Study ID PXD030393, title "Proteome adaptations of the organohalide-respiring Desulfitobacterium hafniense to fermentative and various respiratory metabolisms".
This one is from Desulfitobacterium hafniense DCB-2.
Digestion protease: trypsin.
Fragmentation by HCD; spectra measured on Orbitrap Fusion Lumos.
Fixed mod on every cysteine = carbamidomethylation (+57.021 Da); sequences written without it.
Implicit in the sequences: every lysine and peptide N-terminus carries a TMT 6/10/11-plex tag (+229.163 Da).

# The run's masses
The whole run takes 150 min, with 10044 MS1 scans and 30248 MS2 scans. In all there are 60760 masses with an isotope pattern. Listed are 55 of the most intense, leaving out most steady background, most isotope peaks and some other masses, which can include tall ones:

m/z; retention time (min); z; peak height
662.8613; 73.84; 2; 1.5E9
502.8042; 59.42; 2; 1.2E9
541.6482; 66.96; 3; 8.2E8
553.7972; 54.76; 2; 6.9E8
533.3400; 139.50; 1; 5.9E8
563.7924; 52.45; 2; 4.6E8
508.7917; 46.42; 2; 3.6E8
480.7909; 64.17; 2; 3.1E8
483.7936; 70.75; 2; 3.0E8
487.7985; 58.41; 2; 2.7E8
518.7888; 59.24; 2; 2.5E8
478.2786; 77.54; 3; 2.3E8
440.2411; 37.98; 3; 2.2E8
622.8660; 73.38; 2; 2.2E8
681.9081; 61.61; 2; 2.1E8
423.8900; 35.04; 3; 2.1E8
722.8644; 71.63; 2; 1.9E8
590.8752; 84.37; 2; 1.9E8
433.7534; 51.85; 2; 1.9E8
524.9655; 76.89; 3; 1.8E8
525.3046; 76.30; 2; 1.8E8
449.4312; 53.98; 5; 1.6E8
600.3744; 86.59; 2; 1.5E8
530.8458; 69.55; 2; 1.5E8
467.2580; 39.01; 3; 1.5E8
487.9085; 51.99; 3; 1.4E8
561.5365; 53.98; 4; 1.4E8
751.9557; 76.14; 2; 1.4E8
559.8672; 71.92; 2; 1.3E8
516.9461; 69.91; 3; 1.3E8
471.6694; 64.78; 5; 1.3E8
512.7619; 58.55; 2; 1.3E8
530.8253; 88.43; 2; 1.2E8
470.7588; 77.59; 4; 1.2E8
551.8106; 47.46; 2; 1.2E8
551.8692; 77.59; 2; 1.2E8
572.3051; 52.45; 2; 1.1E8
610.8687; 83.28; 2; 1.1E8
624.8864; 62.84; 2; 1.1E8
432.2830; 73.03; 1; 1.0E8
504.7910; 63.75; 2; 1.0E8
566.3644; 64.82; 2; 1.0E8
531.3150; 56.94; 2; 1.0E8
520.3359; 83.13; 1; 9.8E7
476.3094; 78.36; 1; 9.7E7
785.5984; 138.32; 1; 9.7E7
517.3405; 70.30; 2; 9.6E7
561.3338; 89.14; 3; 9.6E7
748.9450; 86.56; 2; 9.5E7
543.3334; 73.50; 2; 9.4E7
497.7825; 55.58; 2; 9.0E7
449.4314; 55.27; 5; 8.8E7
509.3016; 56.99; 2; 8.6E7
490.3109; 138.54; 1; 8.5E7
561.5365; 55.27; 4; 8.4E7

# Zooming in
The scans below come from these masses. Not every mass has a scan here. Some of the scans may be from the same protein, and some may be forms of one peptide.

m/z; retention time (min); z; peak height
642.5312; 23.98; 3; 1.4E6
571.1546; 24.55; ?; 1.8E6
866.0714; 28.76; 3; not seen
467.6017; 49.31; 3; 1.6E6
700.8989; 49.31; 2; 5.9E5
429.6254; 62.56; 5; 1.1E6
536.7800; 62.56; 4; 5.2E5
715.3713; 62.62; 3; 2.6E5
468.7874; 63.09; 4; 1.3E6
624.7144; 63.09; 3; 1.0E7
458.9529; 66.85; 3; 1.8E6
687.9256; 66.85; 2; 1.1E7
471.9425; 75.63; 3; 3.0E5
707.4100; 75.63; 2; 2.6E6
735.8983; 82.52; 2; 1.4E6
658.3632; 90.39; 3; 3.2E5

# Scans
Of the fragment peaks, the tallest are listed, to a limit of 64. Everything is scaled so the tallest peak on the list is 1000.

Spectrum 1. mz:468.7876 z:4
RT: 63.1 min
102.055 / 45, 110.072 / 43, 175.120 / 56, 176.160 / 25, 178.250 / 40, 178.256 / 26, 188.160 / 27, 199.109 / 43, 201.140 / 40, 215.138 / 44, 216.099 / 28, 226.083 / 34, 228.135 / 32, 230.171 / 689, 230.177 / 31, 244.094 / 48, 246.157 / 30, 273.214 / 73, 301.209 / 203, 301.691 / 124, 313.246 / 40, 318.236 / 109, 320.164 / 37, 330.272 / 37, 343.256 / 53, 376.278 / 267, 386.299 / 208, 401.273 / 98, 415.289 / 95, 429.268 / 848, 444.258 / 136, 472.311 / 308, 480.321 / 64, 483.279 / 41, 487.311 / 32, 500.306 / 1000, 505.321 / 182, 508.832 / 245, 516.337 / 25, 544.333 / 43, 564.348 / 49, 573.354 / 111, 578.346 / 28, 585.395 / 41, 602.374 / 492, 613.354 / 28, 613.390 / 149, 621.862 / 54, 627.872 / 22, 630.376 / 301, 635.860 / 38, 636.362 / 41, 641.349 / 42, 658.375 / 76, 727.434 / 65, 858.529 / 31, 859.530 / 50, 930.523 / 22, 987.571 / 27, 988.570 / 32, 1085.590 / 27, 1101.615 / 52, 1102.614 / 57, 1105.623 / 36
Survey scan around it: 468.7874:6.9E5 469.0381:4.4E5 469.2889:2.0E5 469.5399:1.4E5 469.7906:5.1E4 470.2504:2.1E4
Ion assignments: {"imm. E": 102.055, "int(NE-CO)": 216.099, "int(NE-H2O)": 226.083, "int(LN)": 228.135, "intact tag": 230.171, "int(NE)": 244.094, "a1": 273.214, "b1": 301.209, "y3++": 301.691, "y1": 376.278, "a2": 401.273, "int(GK)": 415.289, "b2": 429.268, "a3": 472.311, "y4++": 480.321, "b3-NH3": 483.279, "y2-H2O": 487.311, "b3": 500.306, "y2": 505.321, "y5++": 508.832, "int(EGK)": 544.333, "y6-H2O++": 564.348, "y6++": 573.354, "a4": 585.395, "y3": 602.374, "b4": 613.390, "y7-NH3++": 621.862, "y7++": 630.376, "int(NEGK)": 658.375, "b5": 727.434}
Assignment: AQALNEGKPEK, 99%
Protein: Elongation factor Ts (tsf, B8FRG4)

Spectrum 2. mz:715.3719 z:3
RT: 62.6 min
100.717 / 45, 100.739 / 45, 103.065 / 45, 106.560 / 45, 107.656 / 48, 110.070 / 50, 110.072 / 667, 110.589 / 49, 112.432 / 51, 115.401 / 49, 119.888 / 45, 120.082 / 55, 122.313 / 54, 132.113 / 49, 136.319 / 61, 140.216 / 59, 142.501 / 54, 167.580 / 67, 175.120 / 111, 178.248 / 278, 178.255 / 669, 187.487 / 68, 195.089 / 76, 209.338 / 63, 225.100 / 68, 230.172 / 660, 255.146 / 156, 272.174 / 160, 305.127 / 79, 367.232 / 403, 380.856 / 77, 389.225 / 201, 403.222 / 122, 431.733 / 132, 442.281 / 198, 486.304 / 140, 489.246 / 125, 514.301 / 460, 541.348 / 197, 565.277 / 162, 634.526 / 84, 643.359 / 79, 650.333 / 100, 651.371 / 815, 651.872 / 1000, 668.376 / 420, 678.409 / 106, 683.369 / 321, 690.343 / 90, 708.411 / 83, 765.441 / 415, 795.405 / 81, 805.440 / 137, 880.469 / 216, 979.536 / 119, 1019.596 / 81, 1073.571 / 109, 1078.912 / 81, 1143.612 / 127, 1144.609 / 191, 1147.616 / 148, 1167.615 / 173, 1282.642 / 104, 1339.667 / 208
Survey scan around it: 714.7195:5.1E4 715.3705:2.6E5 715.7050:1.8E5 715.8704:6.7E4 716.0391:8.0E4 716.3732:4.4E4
Ion assignments: {"imm. H": 110.072, "imm. F": 120.082, "y1": 175.120, "int(GH)": 195.089, "int(SH)": 225.100, "intact tag": 230.172, "y2-NH3": 255.146, "y2": 272.174, "b1": 367.232, "b5++": 403.222, "b6++": 431.733, "y4": 442.281, "a2": 486.304, "b7++": 489.246, "b2": 514.301, "y5": 541.348, "b4": 668.376, "y6": 678.409, "y7": 765.441, "b5": 805.440, "y8": 880.469, "y9": 979.536, "y11": 1167.615, "y12": 1282.642, "y13": 1339.667}
Assignment: HFPGHGDTSVDSHVGLPR, 99%
Protein: Glycoside hydrolase family 3 domain protein (Dhaf_1089, B8FZS5)

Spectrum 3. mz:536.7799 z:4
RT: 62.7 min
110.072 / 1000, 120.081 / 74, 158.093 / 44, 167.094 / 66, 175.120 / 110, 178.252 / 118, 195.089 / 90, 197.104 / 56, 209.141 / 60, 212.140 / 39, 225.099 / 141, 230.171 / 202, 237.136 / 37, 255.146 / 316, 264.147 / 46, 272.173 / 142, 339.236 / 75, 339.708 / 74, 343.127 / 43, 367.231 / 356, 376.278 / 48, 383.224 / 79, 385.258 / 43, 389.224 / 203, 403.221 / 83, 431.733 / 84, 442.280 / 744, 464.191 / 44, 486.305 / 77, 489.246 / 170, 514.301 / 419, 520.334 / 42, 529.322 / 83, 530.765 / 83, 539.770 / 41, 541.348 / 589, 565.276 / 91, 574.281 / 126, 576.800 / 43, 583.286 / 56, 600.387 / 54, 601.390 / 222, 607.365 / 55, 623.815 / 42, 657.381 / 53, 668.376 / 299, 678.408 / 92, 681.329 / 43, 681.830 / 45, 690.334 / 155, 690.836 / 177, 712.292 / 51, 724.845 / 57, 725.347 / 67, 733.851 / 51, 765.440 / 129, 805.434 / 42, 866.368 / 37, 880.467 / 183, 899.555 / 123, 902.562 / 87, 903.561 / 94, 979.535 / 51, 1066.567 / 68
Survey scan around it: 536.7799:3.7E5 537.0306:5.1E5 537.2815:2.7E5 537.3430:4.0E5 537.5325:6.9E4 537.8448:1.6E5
Same neutral mass as scan 2, in a different charge state and at about the same time. Shared peaks include that scan's y1, y2, y4, y5, y6, y7, y8 and y9.
Ion assignments: {"imm. H": 110.072, "imm. F": 120.081, "y1-NH3": 158.093, "int(GH-CO)": 167.094, "y1": 175.120, "int(GH)": 195.089, "int(SH-CO)": 197.104, "int(HV-CO)": 209.141, "int(SH)": 225.099, "intact tag": 230.171, "int(HV)": 237.136, "y2-NH3": 255.146, "y2": 272.173, "a1": 339.236, "y6++": 339.708, "b1": 367.231, "y7++": 383.224, "y3": 385.258, "b5++": 403.221, "b6++": 431.733, "y4": 442.280, "int(PGHGD)": 464.191, "a2": 486.305, "b7++": 489.246, "b2": 514.301, "b8-H2O++": 530.765, "b8++": 539.770, "y5": 541.348, "b9-H2O++": 574.281, "b9++": 583.286, "b10-H2O++": 623.815, "b4": 668.376, "y6": 678.408, "b11-H2O++": 681.329, "b11-H2O++ isotope": 681.830, "b11++": 690.334, "b11++ isotope": 690.836, "b12-H2O++": 724.845, "b12-H2O++ isotope": 725.347, "b12++": 733.851, "y7": 765.440, "b5": 805.434, "y8": 880.467, "y9": 979.535, "y10": 1066.567}
Assignment: HFPGHGDTSVDSHVGLPR, 99%
Protein: Glycoside hydrolase family 3 domain protein (Dhaf_1089, B8FZS5)

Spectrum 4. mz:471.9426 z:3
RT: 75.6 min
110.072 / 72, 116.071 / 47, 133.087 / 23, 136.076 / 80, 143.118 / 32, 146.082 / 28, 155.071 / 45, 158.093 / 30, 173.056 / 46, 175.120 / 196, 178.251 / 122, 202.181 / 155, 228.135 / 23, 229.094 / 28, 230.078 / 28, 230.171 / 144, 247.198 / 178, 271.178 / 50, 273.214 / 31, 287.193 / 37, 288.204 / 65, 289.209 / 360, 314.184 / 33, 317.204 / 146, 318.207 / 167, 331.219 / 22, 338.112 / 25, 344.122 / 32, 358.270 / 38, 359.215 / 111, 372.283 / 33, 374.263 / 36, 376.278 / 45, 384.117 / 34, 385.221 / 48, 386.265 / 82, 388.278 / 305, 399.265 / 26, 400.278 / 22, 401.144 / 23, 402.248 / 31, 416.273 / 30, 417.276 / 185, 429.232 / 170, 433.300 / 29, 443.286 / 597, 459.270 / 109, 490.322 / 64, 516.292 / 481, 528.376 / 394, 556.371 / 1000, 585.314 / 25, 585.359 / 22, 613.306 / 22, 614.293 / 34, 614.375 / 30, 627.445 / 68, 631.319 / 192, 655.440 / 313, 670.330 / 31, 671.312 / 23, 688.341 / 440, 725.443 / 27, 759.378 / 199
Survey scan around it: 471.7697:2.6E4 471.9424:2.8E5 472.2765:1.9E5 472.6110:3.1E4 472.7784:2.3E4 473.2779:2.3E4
Ion assignments: {"y1-NH3": 158.093, "int(GN(deam))": 173.056, "y1": 175.120, "int(NI)": 228.135, "int(GGN)": 229.094, "int(GN(deam)G)": 230.078, "intact tag": 230.171, "y2-NH3": 271.178, "b1": 287.193, "y2": 288.204, "int(N(deam)GGN)": 344.122, "a2": 358.270, "y3-NH3": 385.221, "b2": 386.265, "y3": 402.248, "b3": 443.286, "y4": 459.270, "y5": 516.292, "a4": 528.376, "b4": 556.371, "y6-NH3": 614.293, "a5": 627.445, "y6": 631.319, "b5": 655.440, "y7-NH3": 671.312, "y7": 688.341, "y8": 759.378}
Assignment: GVGLVAGN(deam)GGNIR, 99%
Protein: Iron-containing alcohol dehydrogenase (Dhaf_0514, B8FUT5)

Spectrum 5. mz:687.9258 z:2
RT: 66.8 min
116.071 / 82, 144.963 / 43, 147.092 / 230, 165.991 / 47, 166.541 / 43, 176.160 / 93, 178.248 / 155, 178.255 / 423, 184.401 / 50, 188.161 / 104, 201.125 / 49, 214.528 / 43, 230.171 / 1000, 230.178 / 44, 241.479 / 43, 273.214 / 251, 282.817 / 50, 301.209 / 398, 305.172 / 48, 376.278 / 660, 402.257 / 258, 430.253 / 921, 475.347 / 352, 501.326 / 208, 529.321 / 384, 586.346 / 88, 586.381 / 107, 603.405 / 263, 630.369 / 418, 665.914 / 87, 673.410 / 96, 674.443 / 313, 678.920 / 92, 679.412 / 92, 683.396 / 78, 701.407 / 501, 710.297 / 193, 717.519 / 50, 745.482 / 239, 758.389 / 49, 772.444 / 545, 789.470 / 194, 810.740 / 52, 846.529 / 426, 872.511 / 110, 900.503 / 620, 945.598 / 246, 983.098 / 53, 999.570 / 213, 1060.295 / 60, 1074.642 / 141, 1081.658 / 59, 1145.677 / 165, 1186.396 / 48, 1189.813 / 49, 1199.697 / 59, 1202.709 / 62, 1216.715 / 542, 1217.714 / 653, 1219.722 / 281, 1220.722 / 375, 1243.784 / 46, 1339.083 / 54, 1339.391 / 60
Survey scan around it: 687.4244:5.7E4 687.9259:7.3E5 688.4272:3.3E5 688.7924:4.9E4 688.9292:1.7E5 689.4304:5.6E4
Ion assignments: {"int(VT)": 201.125, "intact tag": 230.171, "a1": 273.214, "b1": 301.209, "y1": 376.278, "a2": 402.257, "b2": 430.253, "y2": 475.347, "a3": 501.326, "b3": 529.321, "y3-NH3": 586.381, "y3": 603.405, "b4": 630.369, "a5": 673.410, "y4": 674.443, "precursor-H2O++": 678.920, "precursor-NH3++": 679.412, "b5-H2O": 683.396, "b5": 701.407, "y5": 745.482, "b6": 772.444, "y6": 846.529, "a7": 872.511, "b7": 900.503, "y7": 945.598, "b8": 999.570, "y8": 1074.642}
Assignment: AEVTAAQVK, 99%
Protein: Elongation factor Ts (tsf, B8FRG4)

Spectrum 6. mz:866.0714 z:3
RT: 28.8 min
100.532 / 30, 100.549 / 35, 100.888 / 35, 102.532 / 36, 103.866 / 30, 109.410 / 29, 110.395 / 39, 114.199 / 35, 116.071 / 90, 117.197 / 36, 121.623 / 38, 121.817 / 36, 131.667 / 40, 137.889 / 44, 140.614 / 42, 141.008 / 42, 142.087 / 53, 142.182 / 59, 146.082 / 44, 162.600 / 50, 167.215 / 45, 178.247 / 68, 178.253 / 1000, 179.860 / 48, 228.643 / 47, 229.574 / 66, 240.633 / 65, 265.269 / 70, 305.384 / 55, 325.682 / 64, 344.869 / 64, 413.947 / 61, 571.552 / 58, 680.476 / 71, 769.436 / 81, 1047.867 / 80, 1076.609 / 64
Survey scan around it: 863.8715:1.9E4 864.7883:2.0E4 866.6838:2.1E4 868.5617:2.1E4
Ion assignments: none
Assignment: no confident match

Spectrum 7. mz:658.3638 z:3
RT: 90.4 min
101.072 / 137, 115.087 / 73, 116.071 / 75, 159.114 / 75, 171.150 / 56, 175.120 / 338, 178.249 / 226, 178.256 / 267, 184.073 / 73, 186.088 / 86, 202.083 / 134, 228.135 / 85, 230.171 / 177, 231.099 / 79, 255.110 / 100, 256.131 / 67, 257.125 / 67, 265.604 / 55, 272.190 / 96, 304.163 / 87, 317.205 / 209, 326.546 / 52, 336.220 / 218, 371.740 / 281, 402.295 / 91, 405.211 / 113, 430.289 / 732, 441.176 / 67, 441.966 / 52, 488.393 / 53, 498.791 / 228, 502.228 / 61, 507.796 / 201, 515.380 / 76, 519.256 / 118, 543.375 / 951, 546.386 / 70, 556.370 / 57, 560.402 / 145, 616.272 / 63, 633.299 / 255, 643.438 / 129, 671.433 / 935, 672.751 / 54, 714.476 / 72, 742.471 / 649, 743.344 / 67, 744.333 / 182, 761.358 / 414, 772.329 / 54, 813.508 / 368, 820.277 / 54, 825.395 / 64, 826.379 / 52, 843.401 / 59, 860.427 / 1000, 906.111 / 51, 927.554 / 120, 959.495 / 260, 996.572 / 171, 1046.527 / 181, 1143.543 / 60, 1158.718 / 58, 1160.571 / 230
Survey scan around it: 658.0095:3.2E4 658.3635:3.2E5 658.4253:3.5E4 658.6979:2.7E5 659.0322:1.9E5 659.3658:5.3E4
Ion assignments: {"imm. Q": 101.072, "y1": 175.120, "int(NS-H2O)": 184.073, "int(AN)": 186.088, "int(NS)": 202.083, "int(VQ)": 228.135, "intact tag": 230.171, "int(TE)": 231.099, "int(AAN)": 257.125, "y2": 304.163, "b1": 317.205, "a2": 402.295, "y3": 405.211, "b2": 430.289, "y4-NH3": 502.228, "a3": 515.380, "y4": 519.256, "b3": 543.375, "y5-NH3": 616.272, "y5": 633.299, "a4": 643.438, "b4": 671.433, "a5": 714.476, "b5": 742.471, "y6-H2O": 743.344, "y6-NH3": 744.333, "y6": 761.358, "b6": 813.508, "y7-NH3": 843.401, "y7": 860.427, "b7": 927.554, "y8": 959.495, "b8-H2O": 996.572, "y9": 1046.527, "y10-NH3": 1143.543, "y10": 1160.571}
Assignment: SILQAANSVVQNNTER, 99%
Protein: ATP-dependent DNA helicase (Dhaf_1514, B8FP41)

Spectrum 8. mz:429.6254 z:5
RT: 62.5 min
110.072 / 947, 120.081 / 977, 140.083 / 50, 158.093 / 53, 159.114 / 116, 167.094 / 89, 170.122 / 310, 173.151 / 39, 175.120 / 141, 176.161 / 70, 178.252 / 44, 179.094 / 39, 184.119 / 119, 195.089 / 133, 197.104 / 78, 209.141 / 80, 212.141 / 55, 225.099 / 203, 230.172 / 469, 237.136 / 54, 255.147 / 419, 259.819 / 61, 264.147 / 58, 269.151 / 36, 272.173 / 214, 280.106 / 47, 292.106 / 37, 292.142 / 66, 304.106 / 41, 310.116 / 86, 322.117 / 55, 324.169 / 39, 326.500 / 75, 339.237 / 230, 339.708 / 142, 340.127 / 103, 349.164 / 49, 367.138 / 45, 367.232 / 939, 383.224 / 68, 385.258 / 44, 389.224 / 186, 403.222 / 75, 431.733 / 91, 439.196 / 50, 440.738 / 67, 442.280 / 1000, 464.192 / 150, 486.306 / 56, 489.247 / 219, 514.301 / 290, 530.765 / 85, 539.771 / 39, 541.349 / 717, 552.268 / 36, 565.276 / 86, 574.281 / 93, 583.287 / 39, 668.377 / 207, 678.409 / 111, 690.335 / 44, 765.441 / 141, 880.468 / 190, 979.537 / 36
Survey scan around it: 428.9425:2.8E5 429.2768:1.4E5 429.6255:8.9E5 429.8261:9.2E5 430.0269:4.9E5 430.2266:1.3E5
The same neutral mass as scan 3, in a different charge state and at about the same time. The peaks in common include scan 3's y4, y5, y6, y6++, y7, y7++, y8 and y9.
Ion assignments: {"imm. H": 110.072, "imm. F": 120.081, "y1-NH3": 158.093, "int(GH-CO)": 167.094, "y1": 175.120, "b1++": 184.119, "int(GH)": 195.089, "int(SH-CO)": 197.104, "int(HV-CO)": 209.141, "int(SH)": 225.099, "intact tag": 230.172, "int(HV)": 237.136, "y2-NH3": 255.147, "b5+++": 269.151, "y2": 272.173, "int(PGH)": 292.142, "int(HGD)": 310.116, "int(DSH-H2O)": 322.117, "int(SHV)": 324.169, "b7+++": 326.500, "a1": 339.237, "y6++": 339.708, "int(DSH)": 340.127, "int(PGHG)": 349.164, "int(GHGD)": 367.138, "b1": 367.232, "y7++": 383.224, "y3": 385.258, "b5++": 403.222, "b6++": 431.733, "int(VDSH)": 439.196, "y8++": 440.738, "y4": 442.280, "int(PGHGD)": 464.192, "a2": 486.306, "b7++": 489.247, "b2": 514.301, "b8-H2O++": 530.765, "b8++": 539.771, "y5": 541.349, "b9-H2O++": 574.281, "b9++": 583.287, "b4": 668.377, "y6": 678.409, "b11++": 690.335, "y7": 765.441, "y8": 880.468, "y9": 979.537}
Assignment: HFPGHGDTSVDSHVGLPR, 99%
Protein: Glycoside hydrolase family 3 domain protein (Dhaf_1089, B8FZS5)

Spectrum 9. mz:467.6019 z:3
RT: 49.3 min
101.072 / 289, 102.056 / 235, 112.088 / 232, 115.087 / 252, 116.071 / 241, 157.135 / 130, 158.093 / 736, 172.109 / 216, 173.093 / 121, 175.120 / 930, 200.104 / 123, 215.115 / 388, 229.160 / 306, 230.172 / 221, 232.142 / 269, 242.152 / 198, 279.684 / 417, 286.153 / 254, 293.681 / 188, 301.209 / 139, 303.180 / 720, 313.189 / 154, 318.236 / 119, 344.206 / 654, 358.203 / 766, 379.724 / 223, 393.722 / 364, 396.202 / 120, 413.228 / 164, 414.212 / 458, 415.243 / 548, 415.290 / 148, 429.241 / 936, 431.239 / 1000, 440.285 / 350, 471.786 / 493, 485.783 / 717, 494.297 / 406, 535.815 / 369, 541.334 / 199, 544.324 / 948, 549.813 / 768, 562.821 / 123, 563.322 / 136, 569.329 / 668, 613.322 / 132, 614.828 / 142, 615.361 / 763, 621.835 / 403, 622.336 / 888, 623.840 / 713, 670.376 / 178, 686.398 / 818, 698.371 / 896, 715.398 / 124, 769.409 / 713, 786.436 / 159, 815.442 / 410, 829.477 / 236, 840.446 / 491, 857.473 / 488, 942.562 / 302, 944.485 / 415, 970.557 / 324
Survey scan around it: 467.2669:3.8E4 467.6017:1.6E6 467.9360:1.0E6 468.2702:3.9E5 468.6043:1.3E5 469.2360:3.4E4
Ion assignments: {"imm. Q": 101.072, "imm. E": 102.056, "imm. R-NH3": 112.088, "y1-NH3": 158.093, "int(QA-CO)": 172.109, "y1": 175.120, "int(QA)": 200.104, "y2-NH3": 215.115, "b2++": 229.160, "intact tag": 230.172, "y2": 232.142, "int(LQ)": 242.152, "y3-NH3": 286.153, "b3++": 293.681, "b1": 301.209, "y3": 303.180, "int(ALQ)": 313.189, "b4++": 358.203, "b5++": 393.722, "y4-H2O": 413.228, "y4-NH3": 414.212, "b6++": 429.241, "y4": 431.239, "b2-NH3": 440.285, "b7++": 485.783, "y5": 544.324, "b8++": 549.813, "b3-NH3": 569.329, "y6": 615.361, "y7": 686.398, "b4-NH3": 698.371, "b4": 715.398, "b5-NH3": 769.409, "b5": 786.436, "y8": 815.442, "a6": 829.477, "b6-NH3": 840.446, "b6": 857.473, "a7": 942.562, "y9": 944.485, "b7": 970.557}
Assignment: AREEAALQAGR, 99%
Protein: Glutamyl-tRNA reductase (hemA, B8G2M3)

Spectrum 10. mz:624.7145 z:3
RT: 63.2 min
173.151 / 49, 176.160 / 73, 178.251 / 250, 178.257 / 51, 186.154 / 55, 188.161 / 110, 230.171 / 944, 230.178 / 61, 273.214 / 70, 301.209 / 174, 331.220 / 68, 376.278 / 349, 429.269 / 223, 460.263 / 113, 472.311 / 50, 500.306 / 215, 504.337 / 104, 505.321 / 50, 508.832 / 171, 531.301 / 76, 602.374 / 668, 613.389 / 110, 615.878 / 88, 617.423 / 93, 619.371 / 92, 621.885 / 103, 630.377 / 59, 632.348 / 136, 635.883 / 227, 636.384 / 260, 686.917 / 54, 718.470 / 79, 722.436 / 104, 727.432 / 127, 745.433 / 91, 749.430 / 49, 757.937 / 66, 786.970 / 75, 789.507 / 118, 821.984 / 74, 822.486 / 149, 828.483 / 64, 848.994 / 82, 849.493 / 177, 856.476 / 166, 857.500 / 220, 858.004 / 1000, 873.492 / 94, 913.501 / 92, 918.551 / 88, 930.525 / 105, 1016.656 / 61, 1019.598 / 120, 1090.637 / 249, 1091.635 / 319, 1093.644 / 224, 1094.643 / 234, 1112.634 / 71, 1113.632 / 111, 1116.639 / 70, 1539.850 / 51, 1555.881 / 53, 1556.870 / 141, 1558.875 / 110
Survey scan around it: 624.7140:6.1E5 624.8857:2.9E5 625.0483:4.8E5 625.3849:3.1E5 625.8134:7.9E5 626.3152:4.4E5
The same neutral mass as scan 1, at another charge and at about the same time. Shared peaks include scan 1's b3, b4, b5, y1, y2, y3, y5++ and y7++.
Ion assignments: {"intact tag": 230.171, "a1": 273.214, "b1": 301.209, "y1": 376.278, "b2": 429.269, "a3": 472.311, "b3": 500.306, "y2": 505.321, "y5++": 508.832, "y3": 602.374, "b4": 613.389, "y7++": 630.377, "b8++": 635.883, "b8++ isotope": 636.384, "y8++": 686.917, "y9++": 722.436, "b5": 727.432, "a6": 828.483, "b6": 856.476, "b7": 913.501, "y5": 1016.656}
Assignment: AQALNEGKPEK, 99%
Protein: Elongation factor Ts (tsf, B8FRG4)

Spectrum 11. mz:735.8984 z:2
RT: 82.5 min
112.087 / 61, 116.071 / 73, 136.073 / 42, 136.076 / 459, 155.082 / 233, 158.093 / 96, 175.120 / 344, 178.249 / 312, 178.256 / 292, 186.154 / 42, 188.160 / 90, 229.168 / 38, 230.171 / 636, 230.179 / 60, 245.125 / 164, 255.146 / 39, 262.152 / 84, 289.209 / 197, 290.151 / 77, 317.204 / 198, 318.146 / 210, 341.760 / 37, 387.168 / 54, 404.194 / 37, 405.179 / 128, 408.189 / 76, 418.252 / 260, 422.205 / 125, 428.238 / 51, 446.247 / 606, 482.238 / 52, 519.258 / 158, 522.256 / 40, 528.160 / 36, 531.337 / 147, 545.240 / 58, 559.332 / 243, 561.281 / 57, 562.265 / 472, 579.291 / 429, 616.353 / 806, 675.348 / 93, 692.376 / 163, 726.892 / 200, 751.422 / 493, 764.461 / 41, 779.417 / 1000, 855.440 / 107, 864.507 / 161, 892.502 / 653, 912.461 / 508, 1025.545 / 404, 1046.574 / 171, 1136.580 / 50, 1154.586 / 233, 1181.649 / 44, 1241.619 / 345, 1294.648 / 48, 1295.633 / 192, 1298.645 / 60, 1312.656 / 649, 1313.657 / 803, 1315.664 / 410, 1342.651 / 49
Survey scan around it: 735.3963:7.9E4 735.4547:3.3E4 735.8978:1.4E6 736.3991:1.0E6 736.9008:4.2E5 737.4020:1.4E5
Ion assignments: {"imm. R-NH3": 112.087, "imm. Y": 136.076, "int(PG)": 155.082, "y1-NH3": 158.093, "y1": 175.120, "intact tag": 230.171, "y2-NH3": 245.125, "y2": 262.152, "a1": 289.209, "y5++": 290.151, "b1": 317.204, "int(PGY)": 318.146, "int(PGYS)": 405.179, "y3-NH3": 408.189, "a2": 418.252, "b2-H2O": 428.238, "b2": 446.247, "y4": 482.238, "a3": 531.337, "b3": 559.332, "y5-H2O": 561.281, "y5-NH3": 562.265, "y5": 579.291, "b4": 616.353, "y6-NH3": 675.348, "y6": 692.376, "precursor-H2O++": 726.892, "a5": 751.422, "b5": 779.417, "y7": 855.440, "a6": 864.507, "b6": 892.502, "y8": 912.461, "y9": 1025.545, "b8": 1046.574, "y10-H2O": 1136.580, "y10": 1154.586}
Assignment: SEIGYLPGYSR, 99%
Protein: ATP-dependent DNA helicase (Dhaf_1514, B8FP41)

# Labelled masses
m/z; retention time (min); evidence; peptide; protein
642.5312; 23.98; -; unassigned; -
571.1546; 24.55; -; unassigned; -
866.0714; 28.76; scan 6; unassigned; -
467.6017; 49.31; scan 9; AREEAALQAGR; hemA
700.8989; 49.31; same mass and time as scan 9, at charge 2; AREEAALQAGR; hemA
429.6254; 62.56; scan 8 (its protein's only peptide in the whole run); HFPGHGDTSVDSHVGLPR; Glycoside hydrolase family 3 domain protein (B8FZS5) (rests on one peptide)
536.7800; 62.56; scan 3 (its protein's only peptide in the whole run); HFPGHGDTSVDSHVGLPR; Glycoside hydrolase family 3 domain protein (B8FZS5) (rests on one peptide)
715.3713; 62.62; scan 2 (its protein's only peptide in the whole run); HFPGHGDTSVDSHVGLPR; Glycoside hydrolase family 3 domain protein (B8FZS5) (rests on one peptide)
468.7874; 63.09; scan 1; AQALNEGKPEK; tsf
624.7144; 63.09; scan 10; AQALNEGKPEK; tsf
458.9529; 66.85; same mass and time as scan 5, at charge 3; AEVTAAQVK; tsf
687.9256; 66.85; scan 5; AEVTAAQVK; tsf
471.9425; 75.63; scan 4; GVGLVAGN(deam)GGNIR; Iron-containing alcohol dehydrogenase (B8FUT5)
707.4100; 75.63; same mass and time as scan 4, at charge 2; GVGLVAGN(deam)GGNIR; Iron-containing alcohol dehydrogenase (B8FUT5)
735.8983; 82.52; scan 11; SEIGYLPGYSR; ATP-dependent DNA helicase (B8FP41)
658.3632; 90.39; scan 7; SILQAANSVVQNNTER; ATP-dependent DNA helicase (B8FP41)

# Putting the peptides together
- Scans 1, 5 and 10: 2 peptides of Elongation factor Ts (tsf, B8FRG4). These scans cover residues 2-10 and 129-139 of its 217 residues.
- Scans 7 and 11: 2 peptides of ATP-dependent DNA helicase (Dhaf_1514, B8FP41). These scans cover residues 96-106 and 286-301 of its 755 residues.